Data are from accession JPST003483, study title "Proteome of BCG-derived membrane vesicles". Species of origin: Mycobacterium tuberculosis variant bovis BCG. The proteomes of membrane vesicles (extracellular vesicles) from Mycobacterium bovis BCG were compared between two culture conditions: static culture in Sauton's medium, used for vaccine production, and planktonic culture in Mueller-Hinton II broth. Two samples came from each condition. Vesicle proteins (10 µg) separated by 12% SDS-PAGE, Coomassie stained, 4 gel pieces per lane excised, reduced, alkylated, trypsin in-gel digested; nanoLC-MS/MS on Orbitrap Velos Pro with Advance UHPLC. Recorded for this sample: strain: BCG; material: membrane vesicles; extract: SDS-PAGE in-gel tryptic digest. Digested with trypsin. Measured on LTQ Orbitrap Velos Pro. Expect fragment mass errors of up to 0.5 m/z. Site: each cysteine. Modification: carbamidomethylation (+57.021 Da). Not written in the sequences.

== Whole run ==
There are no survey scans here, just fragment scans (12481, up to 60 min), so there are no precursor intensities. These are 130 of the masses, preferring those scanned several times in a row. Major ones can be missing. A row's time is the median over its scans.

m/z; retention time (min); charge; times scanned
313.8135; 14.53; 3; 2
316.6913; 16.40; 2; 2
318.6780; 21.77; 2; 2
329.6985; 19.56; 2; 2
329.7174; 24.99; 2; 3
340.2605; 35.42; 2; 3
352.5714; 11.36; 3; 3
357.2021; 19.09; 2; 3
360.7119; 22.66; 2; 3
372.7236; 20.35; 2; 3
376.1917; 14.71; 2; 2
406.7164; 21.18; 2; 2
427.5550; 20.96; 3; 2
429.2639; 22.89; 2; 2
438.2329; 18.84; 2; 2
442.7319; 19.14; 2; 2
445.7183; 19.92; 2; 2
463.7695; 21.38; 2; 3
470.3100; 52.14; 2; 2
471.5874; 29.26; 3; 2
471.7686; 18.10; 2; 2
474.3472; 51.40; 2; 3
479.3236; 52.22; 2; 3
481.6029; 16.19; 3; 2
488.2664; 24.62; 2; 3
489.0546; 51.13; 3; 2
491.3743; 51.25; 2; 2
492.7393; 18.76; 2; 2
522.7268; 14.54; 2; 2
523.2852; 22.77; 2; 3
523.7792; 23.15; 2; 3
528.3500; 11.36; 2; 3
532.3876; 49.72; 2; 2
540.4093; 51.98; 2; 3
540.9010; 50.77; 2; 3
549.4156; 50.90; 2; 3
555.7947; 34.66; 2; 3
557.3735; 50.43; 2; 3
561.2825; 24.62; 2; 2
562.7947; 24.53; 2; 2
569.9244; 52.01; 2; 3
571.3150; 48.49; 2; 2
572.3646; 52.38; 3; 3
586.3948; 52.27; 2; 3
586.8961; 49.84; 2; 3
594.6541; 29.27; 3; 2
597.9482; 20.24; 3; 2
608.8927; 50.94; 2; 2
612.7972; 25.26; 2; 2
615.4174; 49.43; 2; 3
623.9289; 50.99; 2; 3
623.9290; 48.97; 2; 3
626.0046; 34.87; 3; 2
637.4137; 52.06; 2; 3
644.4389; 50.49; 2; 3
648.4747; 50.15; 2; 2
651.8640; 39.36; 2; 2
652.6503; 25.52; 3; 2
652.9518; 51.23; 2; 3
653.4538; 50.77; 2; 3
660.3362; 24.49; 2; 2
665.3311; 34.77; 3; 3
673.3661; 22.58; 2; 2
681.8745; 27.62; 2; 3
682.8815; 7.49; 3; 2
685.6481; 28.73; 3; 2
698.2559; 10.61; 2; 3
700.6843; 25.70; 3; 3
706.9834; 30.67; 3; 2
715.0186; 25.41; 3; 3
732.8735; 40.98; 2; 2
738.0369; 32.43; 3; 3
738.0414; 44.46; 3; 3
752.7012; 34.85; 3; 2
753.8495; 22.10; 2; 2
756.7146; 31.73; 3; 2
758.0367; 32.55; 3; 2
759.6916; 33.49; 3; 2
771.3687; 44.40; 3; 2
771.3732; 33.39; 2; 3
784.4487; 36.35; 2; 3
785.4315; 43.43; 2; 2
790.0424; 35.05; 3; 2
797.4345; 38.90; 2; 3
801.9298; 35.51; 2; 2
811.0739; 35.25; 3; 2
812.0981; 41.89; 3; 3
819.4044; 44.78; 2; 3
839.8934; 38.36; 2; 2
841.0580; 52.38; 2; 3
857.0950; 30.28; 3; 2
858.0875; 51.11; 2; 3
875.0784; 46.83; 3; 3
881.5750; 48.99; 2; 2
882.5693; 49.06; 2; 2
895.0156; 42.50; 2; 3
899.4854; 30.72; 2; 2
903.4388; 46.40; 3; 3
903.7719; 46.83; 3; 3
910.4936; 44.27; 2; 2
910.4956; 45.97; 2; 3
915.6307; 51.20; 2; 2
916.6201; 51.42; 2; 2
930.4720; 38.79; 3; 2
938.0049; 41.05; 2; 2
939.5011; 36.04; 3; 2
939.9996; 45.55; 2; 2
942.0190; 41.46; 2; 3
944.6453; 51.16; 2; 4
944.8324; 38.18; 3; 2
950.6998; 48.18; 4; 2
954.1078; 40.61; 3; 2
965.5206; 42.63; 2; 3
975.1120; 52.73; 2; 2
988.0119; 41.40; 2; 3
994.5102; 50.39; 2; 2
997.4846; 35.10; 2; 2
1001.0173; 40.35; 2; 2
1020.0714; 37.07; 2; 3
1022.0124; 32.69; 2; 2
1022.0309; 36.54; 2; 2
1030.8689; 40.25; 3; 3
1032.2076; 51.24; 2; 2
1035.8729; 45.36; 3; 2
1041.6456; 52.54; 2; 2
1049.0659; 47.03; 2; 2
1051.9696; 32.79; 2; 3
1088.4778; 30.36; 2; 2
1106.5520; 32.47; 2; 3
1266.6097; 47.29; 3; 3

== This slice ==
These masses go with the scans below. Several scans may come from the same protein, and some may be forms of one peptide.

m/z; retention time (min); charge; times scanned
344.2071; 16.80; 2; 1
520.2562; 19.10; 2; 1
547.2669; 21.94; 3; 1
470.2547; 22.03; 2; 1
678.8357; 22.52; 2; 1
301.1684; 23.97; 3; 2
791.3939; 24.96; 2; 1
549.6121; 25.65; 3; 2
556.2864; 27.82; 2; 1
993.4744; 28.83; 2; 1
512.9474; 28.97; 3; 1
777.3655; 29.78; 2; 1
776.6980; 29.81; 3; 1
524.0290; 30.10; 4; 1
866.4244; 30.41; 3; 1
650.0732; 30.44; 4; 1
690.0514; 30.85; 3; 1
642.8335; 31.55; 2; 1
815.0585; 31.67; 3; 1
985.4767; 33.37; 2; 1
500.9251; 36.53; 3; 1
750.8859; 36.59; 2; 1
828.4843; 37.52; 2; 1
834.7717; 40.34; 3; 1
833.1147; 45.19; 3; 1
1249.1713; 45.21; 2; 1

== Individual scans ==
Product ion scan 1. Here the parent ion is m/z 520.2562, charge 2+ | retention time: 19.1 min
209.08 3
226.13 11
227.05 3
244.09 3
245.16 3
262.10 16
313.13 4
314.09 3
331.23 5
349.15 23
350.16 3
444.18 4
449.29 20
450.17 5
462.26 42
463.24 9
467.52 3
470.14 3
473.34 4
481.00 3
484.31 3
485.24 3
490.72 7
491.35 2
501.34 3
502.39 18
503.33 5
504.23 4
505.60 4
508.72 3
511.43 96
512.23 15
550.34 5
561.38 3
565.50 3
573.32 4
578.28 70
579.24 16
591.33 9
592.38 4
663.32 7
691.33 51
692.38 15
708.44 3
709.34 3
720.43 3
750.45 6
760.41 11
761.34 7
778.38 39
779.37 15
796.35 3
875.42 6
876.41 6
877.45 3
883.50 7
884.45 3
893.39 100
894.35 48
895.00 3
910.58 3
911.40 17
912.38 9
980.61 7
Sequence: RYEELSDK
Certainty: almost certain, 99%
Explained peaks:
| m/z | ion |
|---|---|
| 244.09 | y2-H2O |
| 245.16 | y2-NH3 |
| 262.10 | y2 |
| 331.23 | y3-H2O |
| 349.15 | y3 |
| 350.16 | y3 iso1 |
| 444.18 | y4-H2O |
| 449.29 | b3 |
| 450.17 | b3 iso1 |
| 462.26 | y4 |
| 463.24 | y4 iso1 |
| 511.43 | p-H2O^2+ |
| 573.32 | y5-H2O |
| 578.28 | b4 |
| 579.24 | b4 iso1 |
| 591.33 | y5 |
| 592.38 | y5 iso1 |
| 663.32 | a5 |
| 691.33 | b5 |
| 692.38 | b5 iso1 |
| 720.43 | y6 |
| 760.41 | b6-H2O |
| 778.38 | b6 |
| 779.37 | b6 iso1 |
| 875.42 | b7-H2O |
| 876.41 | b7-NH3 |
| 877.45 | b7-NH3 iso1 |
| 883.50 | y7 |
| 884.45 | y7 iso1 |
| 893.39 | b7 |
| 894.35 | b7 iso1 |

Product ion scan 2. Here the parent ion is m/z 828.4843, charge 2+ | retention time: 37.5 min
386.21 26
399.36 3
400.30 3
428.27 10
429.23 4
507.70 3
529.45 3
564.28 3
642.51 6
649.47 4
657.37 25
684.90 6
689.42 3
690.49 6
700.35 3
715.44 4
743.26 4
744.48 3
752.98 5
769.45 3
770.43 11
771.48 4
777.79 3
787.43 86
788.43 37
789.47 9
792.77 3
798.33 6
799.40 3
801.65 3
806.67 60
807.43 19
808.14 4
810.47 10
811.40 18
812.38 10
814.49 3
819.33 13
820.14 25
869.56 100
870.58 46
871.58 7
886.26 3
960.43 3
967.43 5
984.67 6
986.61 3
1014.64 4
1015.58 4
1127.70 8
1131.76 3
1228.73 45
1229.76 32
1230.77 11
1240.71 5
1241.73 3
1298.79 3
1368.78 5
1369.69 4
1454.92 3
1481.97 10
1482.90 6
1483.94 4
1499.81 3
Sequence: TGLRPFDVQLLGALR
Certainty: almost certain, 99%
Explained peaks:
| m/z | ion |
|---|---|
| 428.27 | b4 |
| 429.23 | b4 iso1 |
| 529.45 | y5 |
| 642.51 | y6 |
| 769.45 | b7-H2O |
| 770.43 | y7 or b7-NH3 |
| 787.43 | b7 |
| 788.43 | b7 iso1 |
| 819.33 | p-H2O^2+ |
| 869.56 | y8 |
| 870.58 | y8 iso1 |
| 984.67 | y9 |
| 986.61 | a9 |
| 1014.64 | b9 |
| 1127.70 | b10 |
| 1131.76 | y10 |
| 1228.73 | y11 |
| 1229.76 | y11 iso1 |
| 1240.71 | b11 |
| 1241.73 | b11 iso1 |
| 1368.78 | b13 |
| 1369.69 | b13 iso1 |
| 1481.97 | b14 |
| 1482.90 | b14 iso1 |

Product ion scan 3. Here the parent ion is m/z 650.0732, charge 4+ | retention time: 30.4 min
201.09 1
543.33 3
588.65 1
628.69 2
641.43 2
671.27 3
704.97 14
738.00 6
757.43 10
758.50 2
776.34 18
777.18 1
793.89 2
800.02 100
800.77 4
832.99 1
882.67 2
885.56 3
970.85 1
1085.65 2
Sequence: SLADVTASAEYDKEAADLSDEKLR
Certainty: highly likely, 90%
Explained peaks:
| m/z | ion |
|---|---|
| 201.09 | b2 |
| 671.27 | y18^3+ |
| 704.97 | y19^3+ |
| 738.00 | y20^3+ |
| 776.34 | b15^2+ or y21^3+ |
| 800.02 | y22^3+ |

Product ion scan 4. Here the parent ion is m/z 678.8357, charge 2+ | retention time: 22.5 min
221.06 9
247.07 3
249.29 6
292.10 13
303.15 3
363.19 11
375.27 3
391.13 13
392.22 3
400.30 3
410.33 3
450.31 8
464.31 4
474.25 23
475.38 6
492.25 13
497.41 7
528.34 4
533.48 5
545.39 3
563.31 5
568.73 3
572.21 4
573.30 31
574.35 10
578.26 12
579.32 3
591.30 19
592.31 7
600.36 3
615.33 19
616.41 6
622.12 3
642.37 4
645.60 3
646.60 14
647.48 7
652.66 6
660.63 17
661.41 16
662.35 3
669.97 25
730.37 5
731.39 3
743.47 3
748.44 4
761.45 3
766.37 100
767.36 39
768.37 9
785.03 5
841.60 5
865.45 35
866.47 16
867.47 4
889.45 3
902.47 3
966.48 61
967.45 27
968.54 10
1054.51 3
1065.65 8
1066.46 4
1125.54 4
Sequence: YGAVTVSTQM[Oxidation]AGR
Certainty: almost certain, 99%
Explained peaks:
| m/z | ion |
|---|---|
| 221.06 | b2 |
| 292.10 | b3 |
| 303.15 | y3 |
| 363.19 | a4 |
| 391.13 | b4 |
| 392.22 | b4 iso1 |
| 450.31 | y4 |
| 464.31 | a5 |
| 474.25 | b5-H2O |
| 475.38 | b5-H2O iso1 |
| 492.25 | b5 |
| 563.31 | a6 |
| 573.30 | b6-H2O |
| 574.35 | b6-H2O iso1 |
| 578.26 | y5 |
| 579.32 | y5 iso1 |
| 591.30 | b6 |
| 592.31 | b6 iso1 |
| 669.97 | p-H2O^2+ |
| 748.44 | y7-H2O |
| 761.45 | b8-H2O |
| 766.37 | y7 |
| 767.36 | y7 iso1 |
| 865.45 | y8 |
| 866.47 | y8 iso1 |
| 889.45 | b9-H2O |
| 966.48 | y9 |
| 967.45 | y9 iso1 |
| 1054.51 | b10 |
| 1065.65 | y10 |
| 1066.46 | y10 iso1 |
| 1125.54 | b11 |

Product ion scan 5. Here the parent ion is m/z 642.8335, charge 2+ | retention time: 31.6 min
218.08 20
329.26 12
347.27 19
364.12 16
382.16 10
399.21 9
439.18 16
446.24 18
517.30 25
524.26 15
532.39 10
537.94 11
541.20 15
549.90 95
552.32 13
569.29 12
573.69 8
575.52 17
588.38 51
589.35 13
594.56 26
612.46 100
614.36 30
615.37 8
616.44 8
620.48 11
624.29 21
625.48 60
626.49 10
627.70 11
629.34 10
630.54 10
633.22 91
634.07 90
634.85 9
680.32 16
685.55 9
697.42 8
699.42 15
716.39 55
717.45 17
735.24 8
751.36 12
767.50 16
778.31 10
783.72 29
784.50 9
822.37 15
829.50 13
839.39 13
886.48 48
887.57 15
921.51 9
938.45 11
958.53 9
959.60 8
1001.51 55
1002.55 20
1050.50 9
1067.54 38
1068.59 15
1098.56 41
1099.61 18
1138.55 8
Sequence: WPDGLQAAVEAK
Certainty: almost certain, 99%
Explained peaks:
| m/z | ion |
|---|---|
| 218.08 | y2 |
| 347.27 | y3 |
| 399.21 | b3 |
| 446.24 | y4 |
| 517.30 | y5 |
| 549.90 | y11^2+ |
| 569.29 | b5 |
| 588.38 | y6 |
| 589.35 | y6 iso1 |
| 680.32 | b6-NH3 |
| 697.42 | b6 |
| 716.39 | y7 |
| 717.45 | y7 iso1 |
| 751.36 | b7-NH3 |
| 822.37 | b8-NH3 |
| 829.50 | y8 |
| 839.39 | b8 |
| 886.48 | y9 |
| 887.57 | y9 iso1 |
| 921.51 | b9-NH3 |
| 938.45 | b9 |
| 1001.51 | y10 |
| 1002.55 | y10 iso1 |
| 1050.50 | b10-NH3 |
| 1067.54 | b10 |
| 1068.59 | b10 iso1 |
| 1098.56 | y11 |
| 1099.61 | y11 iso1 |
| 1138.55 | b11 |

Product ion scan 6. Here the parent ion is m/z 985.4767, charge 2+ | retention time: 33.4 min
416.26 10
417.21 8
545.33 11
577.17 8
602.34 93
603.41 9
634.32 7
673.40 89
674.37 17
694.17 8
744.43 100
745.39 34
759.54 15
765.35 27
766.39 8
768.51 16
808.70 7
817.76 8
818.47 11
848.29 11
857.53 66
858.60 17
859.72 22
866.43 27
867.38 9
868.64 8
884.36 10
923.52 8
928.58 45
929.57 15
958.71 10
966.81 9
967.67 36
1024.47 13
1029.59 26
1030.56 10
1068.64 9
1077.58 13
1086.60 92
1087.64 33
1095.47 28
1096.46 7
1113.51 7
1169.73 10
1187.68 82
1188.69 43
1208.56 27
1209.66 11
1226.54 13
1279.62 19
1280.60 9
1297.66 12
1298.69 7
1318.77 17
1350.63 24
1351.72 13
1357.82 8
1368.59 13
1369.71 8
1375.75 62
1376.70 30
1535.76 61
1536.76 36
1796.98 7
Sequence: YATVCGMTGTALAAGEQLR
Certainty: almost certain, 99%
Explained peaks:
| m/z | ion |
|---|---|
| 416.26 | y3 |
| 545.33 | y4 |
| 577.17 | b5-H2O |
| 602.34 | y5 |
| 603.41 | y5 iso1 |
| 634.32 | b6-H2O |
| 673.40 | y6 |
| 674.37 | y6 iso1 |
| 744.43 | y7 |
| 745.39 | y7 iso1 |
| 759.54 | y15-H2O^2+ |
| 765.35 | b7-H2O |
| 766.39 | b7-H2O iso1 |
| 768.51 | y15^2+ |
| 857.53 | y8 |
| 858.60 | y8 iso1 |
| 866.43 | b8-H2O |
| 867.38 | b8-H2O iso1 |
| 868.64 | y17^2+ |
| 884.36 | b8 |
| 928.58 | y9 |
| 929.57 | y9 iso1 |
| 1024.47 | b10-H2O |
| 1029.59 | y10 |
| 1030.56 | y10 iso1 |
| 1068.64 | y11-H2O |
| 1086.60 | y11 |
| 1087.64 | y11 iso1 |
| 1095.47 | b11-H2O |
| 1113.51 | b11 |
| 1169.73 | y12-H2O |
| 1187.68 | y12 |
| 1188.69 | y12 iso1 |
| 1208.56 | b12-H2O |
| 1209.66 | b12-H2O iso1 |
| 1226.54 | b12 |
| 1279.62 | b13-H2O |
| 1280.60 | b13-H2O iso1 |
| 1297.66 | b13 |
| 1298.69 | b13 iso1 |
| 1318.77 | y13 |
| 1350.63 | b14-H2O |
| 1351.72 | b14-H2O iso1 |
| 1357.82 | y14-H2O |
| 1368.59 | b14 |
| 1369.71 | b14 iso1 |
| 1375.75 | y14 |
| 1376.70 | y14 iso1 |
| 1535.76 | y15 |
| 1536.76 | y15 iso1 |

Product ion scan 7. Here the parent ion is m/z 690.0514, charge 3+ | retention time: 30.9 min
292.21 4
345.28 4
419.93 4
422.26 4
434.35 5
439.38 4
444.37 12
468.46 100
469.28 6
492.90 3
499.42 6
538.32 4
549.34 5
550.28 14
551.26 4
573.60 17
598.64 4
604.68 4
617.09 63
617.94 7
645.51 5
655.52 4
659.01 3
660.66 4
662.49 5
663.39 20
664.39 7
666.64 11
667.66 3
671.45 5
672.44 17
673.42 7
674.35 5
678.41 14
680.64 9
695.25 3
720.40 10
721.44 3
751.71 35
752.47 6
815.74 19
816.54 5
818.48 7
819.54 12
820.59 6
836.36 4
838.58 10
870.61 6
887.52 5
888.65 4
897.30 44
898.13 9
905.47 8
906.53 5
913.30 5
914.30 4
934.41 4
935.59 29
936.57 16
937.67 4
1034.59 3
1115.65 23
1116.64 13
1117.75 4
Sequence: QFYQLGVSPIPPNKPNIR
Certainty: almost certain, 99%
Explained peaks:
| m/z | ion |
|---|---|
| 422.26 | b3-NH3 |
| 439.38 | b3 |
| 468.46 | y8^2+ |
| 499.42 | y4 |
| 549.34 | b4-H2O |
| 550.28 | b4-NH3 |
| 551.26 | b4-NH3 iso1 |
| 573.60 | y10^2+ |
| 617.09 | y11^2+ |
| 662.49 | b5-H2O |
| 663.39 | b5-NH3 |
| 666.64 | y12^2+ |
| 680.64 | b5 |
| 720.40 | b6-NH3 |
| 751.71 | y14^2+ |
| 815.74 | y15^2+ |
| 818.48 | b7-H2O |
| 819.54 | b7-NH3 |
| 836.36 | b7 |
| 838.58 | y7 |
| 897.30 | y16^2+ |
| 935.59 | y8 |
| 936.57 | y8 iso1 |
| 1115.65 | b10-H2O |
| 1116.64 | b10-H2O iso1 |

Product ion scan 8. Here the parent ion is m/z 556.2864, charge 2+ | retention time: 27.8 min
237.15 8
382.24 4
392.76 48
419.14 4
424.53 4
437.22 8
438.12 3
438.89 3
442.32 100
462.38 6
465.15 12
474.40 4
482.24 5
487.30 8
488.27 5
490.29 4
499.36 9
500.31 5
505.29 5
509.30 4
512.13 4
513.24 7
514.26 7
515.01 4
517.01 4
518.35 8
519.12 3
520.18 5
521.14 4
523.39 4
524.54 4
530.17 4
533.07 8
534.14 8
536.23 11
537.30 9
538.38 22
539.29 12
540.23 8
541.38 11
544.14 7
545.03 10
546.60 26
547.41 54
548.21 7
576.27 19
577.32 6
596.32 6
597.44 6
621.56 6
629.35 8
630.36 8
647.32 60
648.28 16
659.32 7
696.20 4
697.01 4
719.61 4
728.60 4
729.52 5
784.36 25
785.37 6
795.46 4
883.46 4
Sequence: LDVHANTWR
Certainty: almost certain, 99%
Explained peaks:
| m/z | ion |
|---|---|
| 392.76 | y6^2+ |
| 437.22 | a4 |
| 442.32 | y7^2+ |
| 465.15 | b4 |
| 518.35 | b5-H2O |
| 536.23 | b5 |
| 547.41 | p-H2O^2+ |
| 576.27 | y4 |
| 577.32 | y4 iso1 |
| 629.35 | y5-H2O |
| 647.32 | y5 |
| 648.28 | y5 iso1 |
| 784.36 | y6 |
| 785.37 | y6 iso1 |
| 883.46 | y7 |

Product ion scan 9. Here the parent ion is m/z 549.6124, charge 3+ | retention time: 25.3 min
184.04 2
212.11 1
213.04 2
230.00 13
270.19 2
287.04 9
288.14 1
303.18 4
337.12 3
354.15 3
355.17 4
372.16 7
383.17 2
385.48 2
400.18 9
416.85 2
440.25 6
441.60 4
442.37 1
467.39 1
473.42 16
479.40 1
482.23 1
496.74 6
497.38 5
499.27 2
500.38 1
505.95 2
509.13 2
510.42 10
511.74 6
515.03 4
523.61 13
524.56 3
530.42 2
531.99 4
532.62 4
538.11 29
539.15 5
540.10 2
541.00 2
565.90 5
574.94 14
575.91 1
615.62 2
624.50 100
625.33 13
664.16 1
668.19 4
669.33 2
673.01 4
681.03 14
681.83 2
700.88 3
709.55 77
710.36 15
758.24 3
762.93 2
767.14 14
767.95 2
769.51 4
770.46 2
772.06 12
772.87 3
Sequence: NDGIVEHITEVHQR
Certainty: almost certain, 99%
Explained peaks:
| m/z | ion |
|---|---|
| 213.04 | b2-NH3 |
| 230.00 | b2 |
| 287.04 | b3 |
| 303.18 | y2 |
| 400.18 | b4 |
| 440.25 | y3 |
| 473.42 | y12^3+ |
| 510.42 | y8^2+ |
| 574.94 | y9^2+ |
| 624.50 | y10^2+ |
| 668.19 | y5 |
| 669.33 | y5 iso1 |
| 681.03 | y11^2+ |
| 709.55 | y12^2+ |
| 767.14 | y13^2+ |
| 769.51 | y6 |
| 770.46 | y6 iso1 |

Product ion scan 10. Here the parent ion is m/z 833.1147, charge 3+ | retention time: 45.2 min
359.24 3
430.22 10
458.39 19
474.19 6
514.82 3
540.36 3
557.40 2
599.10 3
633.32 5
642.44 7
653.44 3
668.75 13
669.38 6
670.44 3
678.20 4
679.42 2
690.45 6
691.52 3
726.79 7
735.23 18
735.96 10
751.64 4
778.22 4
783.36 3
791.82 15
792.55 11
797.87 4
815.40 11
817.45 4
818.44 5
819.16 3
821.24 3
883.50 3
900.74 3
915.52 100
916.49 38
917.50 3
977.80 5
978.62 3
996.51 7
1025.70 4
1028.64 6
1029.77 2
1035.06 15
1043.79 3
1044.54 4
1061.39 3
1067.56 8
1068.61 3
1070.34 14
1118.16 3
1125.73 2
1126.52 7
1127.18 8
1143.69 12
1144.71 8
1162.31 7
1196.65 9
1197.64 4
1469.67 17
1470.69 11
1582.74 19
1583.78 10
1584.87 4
Sequence: AAGLLNLDDLAESADIPQFLAIAR
Certainty: almost certain, 99%
Explained peaks:
| m/z | ion |
|---|---|
| 359.24 | y3 |
| 430.22 | y4 |
| 458.39 | y8^2+ |
| 514.82 | y9^2+ |
| 540.36 | b6 |
| 633.32 | b13-H2O^2+ |
| 653.44 | b7 |
| 668.75 | b14-H2O^2+ |
| 690.45 | y6 |
| 691.52 | y6 iso1 |
| 735.23 | b15^2+ |
| 791.82 | b16^2+ |
| 818.44 | y7 |
| 883.50 | b9 |
| 915.52 | y8 |
| 916.49 | y8 iso1 |
| 996.51 | b10 |
| 1028.64 | y9 |
| 1029.77 | y9 iso1 |
| 1067.56 | b11 |
| 1068.61 | b11 iso1 |
| 1070.34 | b21^2+ |
| 1143.69 | y10 |
| 1144.71 | y10 iso1 |
| 1162.31 | b23^2+ |
| 1196.65 | b12 or y11-H2O |
| 1469.67 | b15 |
| 1470.69 | b15 iso1 |
| 1582.74 | b16 |
| 1583.78 | b16 iso1 |

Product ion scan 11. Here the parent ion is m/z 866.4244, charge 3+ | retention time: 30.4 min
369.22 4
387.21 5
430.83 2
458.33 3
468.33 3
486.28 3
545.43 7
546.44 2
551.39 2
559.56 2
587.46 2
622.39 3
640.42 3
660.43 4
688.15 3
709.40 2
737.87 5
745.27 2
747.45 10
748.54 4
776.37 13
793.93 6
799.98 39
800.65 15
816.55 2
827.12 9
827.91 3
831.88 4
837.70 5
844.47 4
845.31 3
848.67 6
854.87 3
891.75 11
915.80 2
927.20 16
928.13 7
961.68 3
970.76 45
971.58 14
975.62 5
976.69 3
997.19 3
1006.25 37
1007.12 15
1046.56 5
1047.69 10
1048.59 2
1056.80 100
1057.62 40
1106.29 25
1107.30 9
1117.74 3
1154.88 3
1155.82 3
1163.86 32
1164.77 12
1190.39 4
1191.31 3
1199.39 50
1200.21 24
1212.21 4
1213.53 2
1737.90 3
Sequence: SLADVTASAEYDKEAADLSDEKLR
Certainty: almost certain, 99%
Explained peaks:
| m/z | ion |
|---|---|
| 369.22 | b4-H2O |
| 387.21 | b4 |
| 430.83 | y7^2+ |
| 458.33 | a5 |
| 468.33 | b5-H2O |
| 486.28 | b5 |
| 545.43 | y4 |
| 546.44 | y4 iso1 |
| 587.46 | b6 |
| 640.42 | b7-H2O |
| 660.43 | y5 |
| 688.15 | y12^2+ |
| 737.87 | y20^3+ |
| 747.45 | y6 |
| 748.54 | y6 iso1 |
| 776.37 | b15^2+ or y21^3+ |
| 799.98 | y22^3+ |
| 816.55 | b9 |
| 827.12 | y14^2+ |
| 837.70 | y23^3+ |
| 891.75 | y15^2+ |
| 927.20 | y16^2+ |
| 970.76 | y17^2+ |
| 975.62 | y8 |
| 976.69 | y8 iso1 |
| 997.19 | y18-H2O^2+ |
| 1006.25 | y18^2+ |
| 1046.56 | y9 |
| 1047.69 | y19-H2O^2+ |
| 1056.80 | y19^2+ |
| 1106.29 | y20^2+ |
| 1117.74 | y10 |
| 1163.86 | y21^2+ |
| 1199.39 | y22^2+ |
| 1212.21 | b23^2+ |
| 1737.90 | b17 |

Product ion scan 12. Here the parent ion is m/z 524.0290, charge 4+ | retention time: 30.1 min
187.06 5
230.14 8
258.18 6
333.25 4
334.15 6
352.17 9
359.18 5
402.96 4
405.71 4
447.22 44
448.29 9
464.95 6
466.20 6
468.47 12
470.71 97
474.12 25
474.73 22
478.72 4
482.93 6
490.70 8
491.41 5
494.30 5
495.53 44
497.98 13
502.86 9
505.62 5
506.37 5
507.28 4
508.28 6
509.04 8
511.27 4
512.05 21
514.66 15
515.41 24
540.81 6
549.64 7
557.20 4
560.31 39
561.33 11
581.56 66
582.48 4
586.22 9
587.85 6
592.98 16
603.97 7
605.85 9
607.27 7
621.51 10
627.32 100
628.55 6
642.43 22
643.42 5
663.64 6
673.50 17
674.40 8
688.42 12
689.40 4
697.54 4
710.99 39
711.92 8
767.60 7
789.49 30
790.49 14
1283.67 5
Sequence: DVHYIVRDDAVHLINASR
Certainty: almost certain, 99%
Explained peaks:
| m/z | ion |
|---|---|
| 187.06 | a2 |
| 258.18 | b4^2+ |
| 333.25 | y3 |
| 334.15 | b3-H2O |
| 352.17 | b3 |
| 447.22 | y4 |
| 448.29 | y4 iso1 |
| 490.70 | y9^2+ |
| 512.05 | b13^3+ |
| 515.41 | b4 |
| 560.31 | y5 |
| 561.33 | y5 iso1 |
| 581.56 | y15^3+ |
| 592.98 | b10^2+ |
| 605.85 | y11^2+ |
| 627.32 | y16^3+ |
| 642.43 | b11^2+ |
| 673.50 | y6 |
| 674.40 | y6 iso1 |
| 710.99 | b12^2+ |
| 767.60 | b13^2+ |
| 1283.67 | b11 |

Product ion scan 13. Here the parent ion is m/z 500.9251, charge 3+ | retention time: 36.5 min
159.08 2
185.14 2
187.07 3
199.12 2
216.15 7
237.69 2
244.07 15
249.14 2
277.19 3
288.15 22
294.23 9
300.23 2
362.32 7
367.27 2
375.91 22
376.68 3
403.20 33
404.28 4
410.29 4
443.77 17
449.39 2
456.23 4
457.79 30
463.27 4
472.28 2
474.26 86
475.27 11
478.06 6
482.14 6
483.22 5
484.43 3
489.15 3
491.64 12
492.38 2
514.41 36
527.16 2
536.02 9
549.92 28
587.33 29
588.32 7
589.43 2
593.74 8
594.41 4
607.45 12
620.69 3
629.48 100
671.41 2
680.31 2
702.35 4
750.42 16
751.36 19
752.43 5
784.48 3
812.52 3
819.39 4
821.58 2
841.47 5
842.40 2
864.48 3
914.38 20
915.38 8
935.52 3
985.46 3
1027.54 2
Sequence: GWADHLAYLADIR
Certainty: almost certain, 99%
Explained peaks:
| m/z | ion |
|---|---|
| 159.08 | W immonium |
| 216.15 | a2 |
| 237.69 | y4^2+ |
| 244.07 | b2 |
| 288.15 | y2 |
| 294.23 | y5^2+ |
| 375.91 | y6^2+ |
| 403.20 | y3 |
| 404.28 | y3 iso1 |
| 456.23 | y4-H2O |
| 457.79 | b8^2+ |
| 474.26 | y4 |
| 475.27 | y4 iso1 |
| 514.41 | b9^2+ |
| 549.92 | b10^2+ |
| 587.33 | y5 |
| 588.32 | y5 iso1 |
| 593.74 | y10^2+ |
| 607.45 | b11^2+ |
| 629.48 | y11^2+ |
| 680.31 | b6 |
| 750.42 | y6 |
| 751.36 | b7 |
| 752.43 | b7 iso1 |
| 914.38 | b8 |
| 915.38 | b8 iso1 |
| 1027.54 | b9 |

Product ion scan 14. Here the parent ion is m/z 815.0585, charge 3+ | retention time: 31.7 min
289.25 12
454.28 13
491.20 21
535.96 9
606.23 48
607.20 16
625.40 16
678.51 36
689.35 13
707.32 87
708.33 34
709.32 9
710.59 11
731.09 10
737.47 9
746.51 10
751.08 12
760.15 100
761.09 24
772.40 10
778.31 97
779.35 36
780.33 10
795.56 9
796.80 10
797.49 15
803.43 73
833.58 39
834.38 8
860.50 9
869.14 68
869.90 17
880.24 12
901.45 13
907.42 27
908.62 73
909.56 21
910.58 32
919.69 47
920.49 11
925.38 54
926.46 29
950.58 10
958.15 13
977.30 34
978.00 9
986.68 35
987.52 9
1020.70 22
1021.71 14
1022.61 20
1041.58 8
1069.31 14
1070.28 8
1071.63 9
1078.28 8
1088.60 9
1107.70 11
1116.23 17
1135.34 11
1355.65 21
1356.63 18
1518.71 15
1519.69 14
Sequence: LVAELVGDKDADEYFATDSDNR
Certainty: highly likely, 90%
Explained peaks:
| m/z | ion |
|---|---|
| 289.25 | y2 |
| 491.20 | y4 |
| 606.23 | y5 |
| 607.20 | y5 iso1 |
| 625.40 | b6 |
| 678.51 | b13^2+ |
| 689.35 | y6-H2O |
| 707.32 | y6 |
| 708.33 | y6 iso1 |
| 760.15 | b14^2+ or y13^2+ |
| 778.31 | y7 |
| 779.35 | y7 iso1 |
| 797.49 | b8 |
| 833.58 | b15^2+ |
| 869.14 | b16^2+ |
| 907.42 | y8-H2O or b9-H2O |
| 919.69 | b17^2+ |
| 925.38 | y8 |
| 926.46 | y8 iso1 |
| 950.58 | y17-H2O^2+ |
| 977.30 | b18^2+ |
| 1020.70 | b19^2+ |
| 1022.61 | b10-H2O |
| 1071.63 | y19-H2O^2+ |
| 1078.28 | b20^2+ |
| 1116.23 | y20^2+ |
| 1135.34 | b21^2+ |
| 1355.65 | b13 |
| 1356.63 | b13 iso1 |
| 1518.71 | b14 |
| 1519.69 | b14 iso1 |

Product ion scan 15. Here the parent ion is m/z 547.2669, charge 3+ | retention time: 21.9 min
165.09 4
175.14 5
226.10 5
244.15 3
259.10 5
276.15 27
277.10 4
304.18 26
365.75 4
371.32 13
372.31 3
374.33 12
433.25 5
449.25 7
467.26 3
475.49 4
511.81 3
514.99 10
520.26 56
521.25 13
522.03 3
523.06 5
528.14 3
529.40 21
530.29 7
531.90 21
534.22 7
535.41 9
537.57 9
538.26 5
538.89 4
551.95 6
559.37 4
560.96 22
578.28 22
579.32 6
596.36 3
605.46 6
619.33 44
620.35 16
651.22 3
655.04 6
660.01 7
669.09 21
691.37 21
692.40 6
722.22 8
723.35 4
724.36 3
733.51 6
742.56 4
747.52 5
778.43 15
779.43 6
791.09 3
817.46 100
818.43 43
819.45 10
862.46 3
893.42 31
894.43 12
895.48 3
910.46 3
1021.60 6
Relative to scan 1, the neutral mass is about 600.28 Da heavier. Recurring here: that scan's b3, b4, b5, b6 and b7. Moved by the same mass: scan 1's y2 to 862.46 (y7 here).
Sequence: RYEELSDKVSEER
Certainty: almost certain, 99%
Explained peaks:
| m/z | ion |
|---|---|
| 175.14 | y1 |
| 304.18 | y2 |
| 374.33 | y6^2+ |
| 433.25 | y3 |
| 449.25 | b3 |
| 475.49 | y8^2+ |
| 520.26 | y4 |
| 521.25 | y4 iso1 |
| 531.90 | y9^2+ |
| 560.96 | b9^2+ |
| 578.28 | b4 |
| 579.32 | b4 iso1 |
| 596.36 | y10^2+ |
| 619.33 | y5 |
| 620.35 | y5 iso1 |
| 669.09 | b11^2+ |
| 691.37 | b5 |
| 692.40 | b5 iso1 |
| 742.56 | y12^2+ |
| 747.52 | y6 |
| 778.43 | b6 |
| 779.43 | b6 iso1 |
| 862.46 | y7 |
| 893.42 | b7 |
| 894.43 | b7 iso1 |
| 1021.60 | b8 |

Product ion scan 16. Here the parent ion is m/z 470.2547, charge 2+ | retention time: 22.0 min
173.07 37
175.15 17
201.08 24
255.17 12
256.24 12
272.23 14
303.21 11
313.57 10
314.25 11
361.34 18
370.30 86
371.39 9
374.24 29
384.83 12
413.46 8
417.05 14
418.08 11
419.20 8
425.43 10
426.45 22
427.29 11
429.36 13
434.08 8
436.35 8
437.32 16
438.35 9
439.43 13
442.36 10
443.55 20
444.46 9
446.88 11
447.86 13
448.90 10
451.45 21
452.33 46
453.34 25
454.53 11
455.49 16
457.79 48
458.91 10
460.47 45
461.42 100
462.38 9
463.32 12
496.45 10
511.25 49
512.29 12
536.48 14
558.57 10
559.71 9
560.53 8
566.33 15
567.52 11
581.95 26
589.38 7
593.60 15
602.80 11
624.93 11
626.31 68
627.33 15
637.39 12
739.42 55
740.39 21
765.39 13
Sequence: SLLDHAQR
Certainty: almost certain, 99%
Explained peaks:
| m/z | ion |
|---|---|
| 173.07 | a2 |
| 175.15 | y1 |
| 201.08 | b2 |
| 303.21 | y2 |
| 314.25 | b3 |
| 370.30 | y6^2+ |
| 374.24 | y3 |
| 461.42 | p-H2O^2+ |
| 511.25 | y4 |
| 512.29 | y4 iso1 |
| 566.33 | b5 |
| 626.31 | y5 |
| 627.33 | y5 iso1 |
| 637.39 | b6 |
| 739.42 | y6 |
| 740.39 | y6 iso1 |
| 765.39 | b7 |

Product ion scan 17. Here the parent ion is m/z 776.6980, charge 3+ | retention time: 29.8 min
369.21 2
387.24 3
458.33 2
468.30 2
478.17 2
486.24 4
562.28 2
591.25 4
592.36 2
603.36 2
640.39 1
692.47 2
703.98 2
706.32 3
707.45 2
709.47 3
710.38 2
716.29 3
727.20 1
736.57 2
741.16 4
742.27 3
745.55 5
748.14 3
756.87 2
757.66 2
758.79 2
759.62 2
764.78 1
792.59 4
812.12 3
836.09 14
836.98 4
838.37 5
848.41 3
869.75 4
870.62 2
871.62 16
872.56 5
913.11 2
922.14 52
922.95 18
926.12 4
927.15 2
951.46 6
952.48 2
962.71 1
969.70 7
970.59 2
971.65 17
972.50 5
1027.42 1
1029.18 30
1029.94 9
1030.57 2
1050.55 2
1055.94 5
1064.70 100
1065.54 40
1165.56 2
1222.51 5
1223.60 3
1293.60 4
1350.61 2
Relative to scan 11, the neutral mass is about 269.18 Da lighter. The peaks in common include scan 11's b4 and b5. Moved by the same mass, divided by the ion's charge: scan 11's y6 to 478.17 (y4 here), y8 to 706.32 (y6 here), y10 to 848.41 (y8 here), y14^2+ to 692.47 (y12^2+ here), y16^2+ to 792.59 (y14^2+ here).
Sequence: SLADVTASAEYDKEAADLSDEK
Certainty: almost certain, 99%
Explained peaks:
| m/z | ion |
|---|---|
| 387.24 | b4 |
| 468.30 | b5-H2O |
| 478.17 | y4 |
| 486.24 | b5 |
| 591.25 | y5 |
| 592.36 | y5 iso1 |
| 692.47 | y12^2+ |
| 706.32 | y6 |
| 707.45 | y6 iso1 |
| 745.55 | b8 |
| 792.59 | y14^2+ |
| 812.12 | b16^2+ |
| 836.09 | y15^2+ |
| 848.41 | y8 |
| 871.62 | y16^2+ |
| 922.14 | y17^2+ |
| 926.12 | b18^2+ |
| 969.70 | b19^2+ |
| 971.65 | y18^2+ |
| 1029.18 | y19^2+ |
| 1064.70 | y20^2+ |

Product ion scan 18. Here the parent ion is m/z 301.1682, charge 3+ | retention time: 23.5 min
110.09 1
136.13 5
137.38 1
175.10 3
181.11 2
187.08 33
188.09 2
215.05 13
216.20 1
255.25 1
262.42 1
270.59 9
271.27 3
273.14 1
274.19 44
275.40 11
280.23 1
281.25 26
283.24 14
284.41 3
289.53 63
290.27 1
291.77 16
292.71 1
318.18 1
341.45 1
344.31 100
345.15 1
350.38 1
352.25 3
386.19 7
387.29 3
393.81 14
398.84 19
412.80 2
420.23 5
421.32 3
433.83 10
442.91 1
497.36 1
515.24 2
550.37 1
Sequence: DVHYIVR
Certainty: almost certain, 99%
Explained peaks:
| m/z | ion |
|---|---|
| 136.13 | Y immonium |
| 175.10 | y1 |
| 187.08 | a2 |
| 215.05 | b2 |
| 274.19 | y2 |
| 344.31 | y5^2+ |
| 352.25 | b3 |
| 393.81 | y6^2+ |

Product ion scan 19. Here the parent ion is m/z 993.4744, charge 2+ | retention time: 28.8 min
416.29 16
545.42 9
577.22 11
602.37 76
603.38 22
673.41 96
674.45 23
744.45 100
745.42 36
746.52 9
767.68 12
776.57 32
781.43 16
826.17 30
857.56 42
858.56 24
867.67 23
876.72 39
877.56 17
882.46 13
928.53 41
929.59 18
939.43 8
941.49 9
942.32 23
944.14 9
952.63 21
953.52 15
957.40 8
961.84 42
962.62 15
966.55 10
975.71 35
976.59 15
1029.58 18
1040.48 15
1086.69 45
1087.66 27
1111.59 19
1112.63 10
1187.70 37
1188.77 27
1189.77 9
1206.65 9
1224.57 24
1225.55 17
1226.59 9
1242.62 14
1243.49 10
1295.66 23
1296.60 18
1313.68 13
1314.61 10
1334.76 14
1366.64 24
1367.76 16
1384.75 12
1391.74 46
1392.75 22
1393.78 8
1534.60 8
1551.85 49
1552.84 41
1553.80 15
Relative to scan 6, this peptide measures about 16.00 Da heavier. The peaks in common include scan 6's y5, y6, y7, y8, y9, y10, y11 and y12. Moved by the same mass: scan 6's b12 to 1242.62, b13 to 1313.68, b14 to 1384.75, y13 to 1334.76, y14 to 1391.74.
Sequence: YATVCGM[Oxidation]TGTALAAGEQLR
Certainty: almost certain, 99%
Explained peaks:
| m/z | ion |
|---|---|
| 416.29 | y3 |
| 545.42 | y4 |
| 577.22 | b5-H2O |
| 602.37 | y5 |
| 603.38 | y5 iso1 |
| 673.41 | y6 |
| 674.45 | y6 iso1 |
| 744.45 | y7 |
| 745.42 | y7 iso1 |
| 776.57 | y15^2+ |
| 781.43 | b7-H2O |
| 826.17 | y16^2+ |
| 857.56 | y8 |
| 858.56 | y8 iso1 |
| 876.72 | y17^2+ |
| 882.46 | b8-H2O |
| 928.53 | y9 |
| 929.59 | y9 iso1 |
| 939.43 | b9-H2O |
| 957.40 | b9 |
| 1029.58 | y10 |
| 1040.48 | b10-H2O |
| 1086.69 | y11 |
| 1087.66 | y11 iso1 |
| 1111.59 | b11-H2O |
| 1112.63 | b11-H2O iso1 |
| 1187.70 | y12 |
| 1188.77 | y12 iso1 |
| 1224.57 | b12-H2O |
| 1225.55 | b12-H2O iso1 |
| 1242.62 | b12 |
| 1243.49 | b12 iso1 |
| 1295.66 | b13-H2O |
| 1296.60 | b13-H2O iso1 |
| 1313.68 | b13 |
| 1314.61 | b13 iso1 |
| 1334.76 | y13 |
| 1366.64 | b14-H2O |
| 1367.76 | b14-H2O iso1 |
| 1384.75 | b14 |
| 1391.74 | y14 |
| 1392.75 | y14 iso1 |
| 1551.85 | y15 |
| 1552.84 | y15 iso1 |

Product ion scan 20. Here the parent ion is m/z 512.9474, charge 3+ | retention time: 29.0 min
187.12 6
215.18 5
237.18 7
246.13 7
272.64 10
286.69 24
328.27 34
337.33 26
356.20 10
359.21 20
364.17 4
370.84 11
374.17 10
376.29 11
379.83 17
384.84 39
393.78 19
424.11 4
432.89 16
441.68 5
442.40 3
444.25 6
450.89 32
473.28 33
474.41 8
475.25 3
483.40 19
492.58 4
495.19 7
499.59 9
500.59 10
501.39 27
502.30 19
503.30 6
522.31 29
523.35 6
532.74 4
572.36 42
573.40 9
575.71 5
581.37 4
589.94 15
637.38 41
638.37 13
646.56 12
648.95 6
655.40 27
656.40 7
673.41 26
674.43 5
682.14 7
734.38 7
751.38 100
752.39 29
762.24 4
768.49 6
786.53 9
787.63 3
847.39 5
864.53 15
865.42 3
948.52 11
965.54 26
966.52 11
Sequence: HVHVVTINDYLAR
Certainty: almost certain, 99%
Explained peaks:
| m/z | ion |
|---|---|
| 237.18 | b2 |
| 246.13 | y2 |
| 286.69 | b5^2+ |
| 328.27 | b6-H2O^2+ |
| 337.33 | b6^2+ |
| 356.20 | b3-H2O |
| 359.21 | y3 |
| 374.17 | b3 |
| 376.29 | y6^2+ |
| 384.84 | b7-H2O^2+ |
| 393.78 | b7^2+ or b10^3+ |
| 432.89 | y7^2+ |
| 450.89 | b8^2+ |
| 473.28 | b4 |
| 474.41 | b4 iso1 |
| 483.40 | y8^2+ |
| 522.31 | y4 |
| 523.35 | y4 iso1 |
| 532.74 | y9^2+ |
| 572.36 | b5 |
| 573.40 | b5 iso1 |
| 589.94 | b10^2+ |
| 637.38 | y5 |
| 638.37 | y5 iso1 |
| 646.56 | b11^2+ |
| 655.40 | b6-H2O |
| 656.40 | b6-H2O iso1 |
| 673.41 | b6 |
| 674.43 | b6 iso1 |
| 682.14 | b12^2+ |
| 734.38 | y6-NH3 |
| 751.38 | y6 |
| 752.39 | y6 iso1 |
| 768.49 | b7-H2O |
| 786.53 | b7 |
| 787.63 | b7 iso1 |
| 864.53 | y7 |
| 865.42 | y7 iso1 |
| 948.52 | y8-NH3 |
| 965.54 | y8 |
| 966.52 | y8 iso1 |

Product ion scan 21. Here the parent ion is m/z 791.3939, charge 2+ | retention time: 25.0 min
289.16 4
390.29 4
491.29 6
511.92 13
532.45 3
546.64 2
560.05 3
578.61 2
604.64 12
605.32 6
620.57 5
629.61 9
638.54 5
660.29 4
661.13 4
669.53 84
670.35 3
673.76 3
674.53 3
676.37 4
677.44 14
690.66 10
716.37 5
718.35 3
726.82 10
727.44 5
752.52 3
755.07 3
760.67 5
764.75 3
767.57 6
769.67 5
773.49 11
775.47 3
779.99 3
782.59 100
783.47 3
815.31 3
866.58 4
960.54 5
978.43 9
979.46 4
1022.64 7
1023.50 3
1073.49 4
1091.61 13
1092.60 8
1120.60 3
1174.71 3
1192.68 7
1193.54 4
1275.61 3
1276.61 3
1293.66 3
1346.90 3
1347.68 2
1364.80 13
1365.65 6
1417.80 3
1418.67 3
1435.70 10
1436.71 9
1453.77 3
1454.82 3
Sequence: EDEADRVYITTAAK
Certainty: almost certain, 99%
Explained peaks:
| m/z | ion |
|---|---|
| 289.16 | y3 |
| 390.29 | y4 |
| 491.29 | y5 |
| 511.92 | y9^2+ |
| 604.64 | y6 |
| 669.53 | y12^2+ |
| 716.37 | b6 |
| 726.82 | y13^2+ |
| 767.57 | y7 |
| 782.59 | p-H2O^2+ |
| 815.31 | b7 |
| 866.58 | y8 |
| 960.54 | b8-H2O |
| 978.43 | b8 |
| 979.46 | b8 iso1 |
| 1022.64 | y9 |
| 1023.50 | y9 iso1 |
| 1073.49 | b9-H2O |
| 1091.61 | b9 |
| 1092.60 | b9 iso1 |
| 1120.60 | y10-NH3 |
| 1174.71 | b10-H2O |
| 1192.68 | b10 |
| 1193.54 | b10 iso1 |
| 1275.61 | b11-H2O |
| 1293.66 | b11 |
| 1364.80 | b12 |
| 1365.65 | b12 iso1 |
| 1417.80 | b13-H2O |
| 1418.67 | b13-NH3 |
| 1435.70 | b13 |
| 1436.71 | b13 iso1 |

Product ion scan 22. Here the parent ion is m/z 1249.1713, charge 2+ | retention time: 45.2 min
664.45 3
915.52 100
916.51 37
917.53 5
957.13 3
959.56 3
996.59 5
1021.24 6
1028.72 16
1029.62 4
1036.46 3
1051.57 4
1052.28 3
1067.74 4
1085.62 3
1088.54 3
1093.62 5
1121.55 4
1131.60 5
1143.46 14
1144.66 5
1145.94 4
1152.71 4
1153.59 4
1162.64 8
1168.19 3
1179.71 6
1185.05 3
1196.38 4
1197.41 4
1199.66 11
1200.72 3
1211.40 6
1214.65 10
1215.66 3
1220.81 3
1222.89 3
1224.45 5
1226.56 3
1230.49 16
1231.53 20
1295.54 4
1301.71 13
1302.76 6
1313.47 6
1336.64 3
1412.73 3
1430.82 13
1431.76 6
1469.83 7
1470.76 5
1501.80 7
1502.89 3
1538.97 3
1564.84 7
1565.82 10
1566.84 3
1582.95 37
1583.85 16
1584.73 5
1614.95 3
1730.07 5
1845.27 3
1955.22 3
The same neutral mass as scan 10, at another charge and at about the same time. The peaks in common include scan 10's b10, b11, b15, b16, y8, y9 and y10.
Sequence: AAGLLNLDDLAESADIPQFLAIAR
Certainty: almost certain, 99%
Explained peaks:
| m/z | ion |
|---|---|
| 915.52 | y8 |
| 916.51 | y8 iso1 |
| 996.59 | b10 |
| 1028.72 | y9 |
| 1029.62 | y9 iso1 |
| 1067.74 | b11 |
| 1143.46 | y10 |
| 1144.66 | y10 iso1 |
| 1179.71 | b12-NH3 |
| 1214.65 | y11 |
| 1215.66 | y11 iso1 |
| 1301.71 | y12 |
| 1302.76 | y12 iso1 |
| 1336.64 | b14-H2O |
| 1412.73 | y13-H2O |
| 1430.82 | y13 |
| 1431.76 | y13 iso1 |
| 1469.83 | b15 |
| 1470.76 | b15 iso1 |
| 1501.80 | y14 |
| 1502.89 | y14 iso1 |
| 1564.84 | b16-H2O |
| 1565.82 | b16-NH3 |
| 1566.84 | b16-NH3 iso1 |
| 1582.95 | b16 |
| 1583.85 | b16 iso1 |
| 1614.95 | y15 |
| 1730.07 | y16 |

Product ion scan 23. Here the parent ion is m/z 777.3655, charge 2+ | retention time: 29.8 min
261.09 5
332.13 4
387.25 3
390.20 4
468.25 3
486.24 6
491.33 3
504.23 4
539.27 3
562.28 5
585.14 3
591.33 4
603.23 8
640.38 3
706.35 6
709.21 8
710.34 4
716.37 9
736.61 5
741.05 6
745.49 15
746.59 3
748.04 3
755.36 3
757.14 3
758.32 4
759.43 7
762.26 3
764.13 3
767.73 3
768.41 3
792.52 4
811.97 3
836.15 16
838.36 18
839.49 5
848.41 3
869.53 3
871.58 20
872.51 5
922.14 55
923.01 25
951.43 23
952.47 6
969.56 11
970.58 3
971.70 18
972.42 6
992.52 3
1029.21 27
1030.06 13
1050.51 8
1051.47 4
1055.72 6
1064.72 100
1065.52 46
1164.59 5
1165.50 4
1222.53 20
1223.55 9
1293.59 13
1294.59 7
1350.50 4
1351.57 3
Sequence: M[Oxidation]LAGDVIEM[Oxidation]ATGEGK
Certainty: almost certain, 99%
Explained peaks:
| m/z | ion |
|---|---|
| 261.09 | b2 |
| 332.13 | b3 |
| 390.20 | y4 |
| 486.24 | b5-H2O |
| 491.33 | y5 |
| 504.23 | b5 |
| 562.28 | y6 |
| 603.23 | b6 |
| 716.37 | b7 |
| 768.41 | p-H2O^2+ |
| 838.36 | y8 |
| 839.49 | y8 iso1 |
| 951.43 | y9 |
| 952.47 | y9 iso1 |
| 992.52 | b9 |
| 1050.51 | y10 |
| 1051.47 | y10 iso1 |
| 1164.59 | b11 |
| 1222.53 | y12 |
| 1223.55 | y12 iso1 |
| 1293.59 | y13 |
| 1294.59 | y13 iso1 |
| 1350.50 | b13 |
| 1351.57 | b13 iso1 |

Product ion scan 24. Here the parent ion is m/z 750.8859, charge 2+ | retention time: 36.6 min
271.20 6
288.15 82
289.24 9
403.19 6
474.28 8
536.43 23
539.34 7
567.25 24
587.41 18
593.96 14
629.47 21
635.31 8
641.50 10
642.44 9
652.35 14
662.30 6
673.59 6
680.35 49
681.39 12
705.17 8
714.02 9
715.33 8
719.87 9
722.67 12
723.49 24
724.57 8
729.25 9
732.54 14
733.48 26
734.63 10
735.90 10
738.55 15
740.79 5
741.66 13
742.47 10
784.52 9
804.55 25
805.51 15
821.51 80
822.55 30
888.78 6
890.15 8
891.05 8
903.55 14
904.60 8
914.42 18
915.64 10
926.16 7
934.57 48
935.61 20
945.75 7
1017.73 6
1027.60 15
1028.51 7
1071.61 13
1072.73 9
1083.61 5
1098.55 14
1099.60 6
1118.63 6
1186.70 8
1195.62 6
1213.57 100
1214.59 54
Same neutral mass as scan 13, in a different charge state and at about the same time. Recurring here: scan 13's b8, b9, y2, y3, y4, y5, y10^2+ and y11^2+.
Sequence: GWADHLAYLADIR
Certainty: almost certain, 99%
Explained peaks:
| m/z | ion |
|---|---|
| 271.20 | y2-NH3 |
| 288.15 | y2 |
| 403.19 | y3 |
| 474.28 | y4 |
| 536.43 | y9^2+ |
| 539.34 | a5 |
| 567.25 | b5 |
| 587.41 | y5 |
| 593.96 | y10^2+ |
| 629.47 | y11^2+ |
| 652.35 | a6 |
| 662.30 | b6-H2O |
| 680.35 | b6 |
| 681.39 | b6 iso1 |
| 722.67 | y12^2+ |
| 733.48 | y6-NH3 or b7-H2O |
| 821.51 | y7 |
| 822.55 | y7 iso1 |
| 914.42 | b8 |
| 934.57 | y8 |
| 935.61 | y8 iso1 |
| 1027.60 | b9 |
| 1028.51 | b9 iso1 |
| 1071.61 | y9 |
| 1072.73 | y9 iso1 |
| 1098.55 | b10 |
| 1099.60 | b10 iso1 |
| 1186.70 | y10 |
| 1195.62 | b11-H2O |
| 1213.57 | b11 |
| 1214.59 | b11 iso1 |

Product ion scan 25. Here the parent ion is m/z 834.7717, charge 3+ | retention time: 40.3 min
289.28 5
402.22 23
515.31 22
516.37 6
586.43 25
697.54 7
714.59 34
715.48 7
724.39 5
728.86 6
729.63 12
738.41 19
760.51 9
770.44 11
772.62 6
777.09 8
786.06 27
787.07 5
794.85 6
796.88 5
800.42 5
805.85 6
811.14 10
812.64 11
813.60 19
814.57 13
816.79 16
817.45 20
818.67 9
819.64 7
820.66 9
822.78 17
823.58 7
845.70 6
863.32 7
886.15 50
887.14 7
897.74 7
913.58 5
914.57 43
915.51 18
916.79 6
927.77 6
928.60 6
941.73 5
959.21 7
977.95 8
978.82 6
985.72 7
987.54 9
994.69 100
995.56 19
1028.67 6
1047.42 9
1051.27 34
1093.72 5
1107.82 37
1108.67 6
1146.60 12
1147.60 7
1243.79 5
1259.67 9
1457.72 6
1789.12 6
Sequence: EGIETTETGEVLDTITVQALINR
Certainty: almost certain, 99%
Explained peaks:
| m/z | ion |
|---|---|
| 289.28 | y2 |
| 402.22 | y3 |
| 515.31 | y4 |
| 516.37 | y4 iso1 |
| 586.43 | y5 |
| 697.54 | y6-NH3 |
| 714.59 | y6 |
| 715.48 | y6 iso1 |
| 729.63 | b14-H2O^2+ |
| 738.41 | b14^2+ |
| 760.51 | b7 |
| 786.06 | b15-H2O^2+ |
| 794.85 | b15^2+ |
| 812.64 | y15-H2O^2+ |
| 813.60 | y7 |
| 845.70 | b16^2+ |
| 886.15 | b17-H2O^2+ |
| 914.57 | y8 |
| 915.51 | y8 iso1 |
| 959.21 | b18^2+ |
| 985.72 | b19-H2O^2+ |
| 994.69 | b19^2+ |
| 1028.67 | y19-H2O^2+ |
| 1047.42 | b10 |
| 1051.27 | b20^2+ |
| 1107.82 | b21^2+ |
| 1146.60 | b11 |
| 1147.60 | b11 iso1 |
| 1243.79 | y11 |
| 1259.67 | b12 |
| 1457.72 | b14-H2O |
| 1789.12 | b17 |

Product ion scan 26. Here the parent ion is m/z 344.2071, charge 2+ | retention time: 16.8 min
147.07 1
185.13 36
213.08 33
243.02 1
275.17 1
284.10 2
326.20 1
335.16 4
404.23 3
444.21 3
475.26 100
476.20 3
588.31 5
Sequence: VIAEAGK
Certainty: almost certain, 99%
Explained peaks:
| m/z | ion |
|---|---|
| 147.07 | y1 |
| 185.13 | a2 |
| 213.08 | b2 |
| 275.17 | y3 |
| 335.16 | p-H2O^2+ |
| 404.23 | y4 |
| 475.26 | y5 |
| 476.20 | y5 iso1 |
| 588.31 | y6 |

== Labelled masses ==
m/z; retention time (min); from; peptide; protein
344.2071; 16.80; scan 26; VIAEAGK; secA2
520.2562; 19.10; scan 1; RYEELSDK; secA2
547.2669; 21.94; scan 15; RYEELSDKVSEER; secA2
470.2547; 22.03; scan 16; SLLDHAQR; secA2
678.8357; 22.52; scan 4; YGAVTVSTQM[Oxidation]AGR; secA2
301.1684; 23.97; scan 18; DVHYIVR; secA2
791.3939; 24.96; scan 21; EDEADRVYITTAAK; secA2
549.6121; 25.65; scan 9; NDGIVEHITEVHQR; secA2
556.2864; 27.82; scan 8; LDVHANTWR; secA2
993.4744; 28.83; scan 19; YATVCGM[Oxidation]TGTALAAGEQLR; secA2
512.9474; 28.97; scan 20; HVHVVTINDYLAR; secA2
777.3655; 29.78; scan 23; M[Oxidation]LAGDVIEM[Oxidation]ATGEGK; secA2
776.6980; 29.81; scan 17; SLADVTASAEYDKEAADLSDEK; secA2
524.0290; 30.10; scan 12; DVHYIVRDDAVHLINASR; secA2
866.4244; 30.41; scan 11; SLADVTASAEYDKEAADLSDEKLR; secA2
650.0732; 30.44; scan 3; SLADVTASAEYDKEAADLSDEKLR; secA2
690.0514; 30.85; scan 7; QFYQLGVSPIPPNKPNIR; secA2
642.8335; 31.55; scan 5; WPDGLQAAVEAK; secA2
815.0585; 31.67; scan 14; LVAELVGDKDADEYFATDSDNR; secA2
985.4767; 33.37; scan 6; YATVCGMTGTALAAGEQLR; secA2
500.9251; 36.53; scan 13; GWADHLAYLADIR; secA2
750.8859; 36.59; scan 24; GWADHLAYLADIR; secA2
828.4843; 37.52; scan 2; TGLRPFDVQLLGALR; secA2
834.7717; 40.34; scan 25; EGIETTETGEVLDTITVQALINR; secA2
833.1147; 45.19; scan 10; AAGLLNLDDLAESADIPQFLAIAR; secA2
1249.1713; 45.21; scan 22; AAGLLNLDDLAESADIPQFLAIAR; secA2

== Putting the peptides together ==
- Scans 1, 2, 3, 4, 5, 6, 7, 8, 9, 10, 11, 12, 13, 14, 15, 16, 17, 18, 19, 20, 21, 22, 23, 24, 25 and 26: 22 peptides of Protein translocase subunit SecA 2 (secA2, P9WGP3). These scans cover residues 61-84, 86-109, 116-145, 162-174, 278-299, 346-363, 372-471, 513-532, 622-629, 636-644, 680-692 and 708-720 of its 808 residues.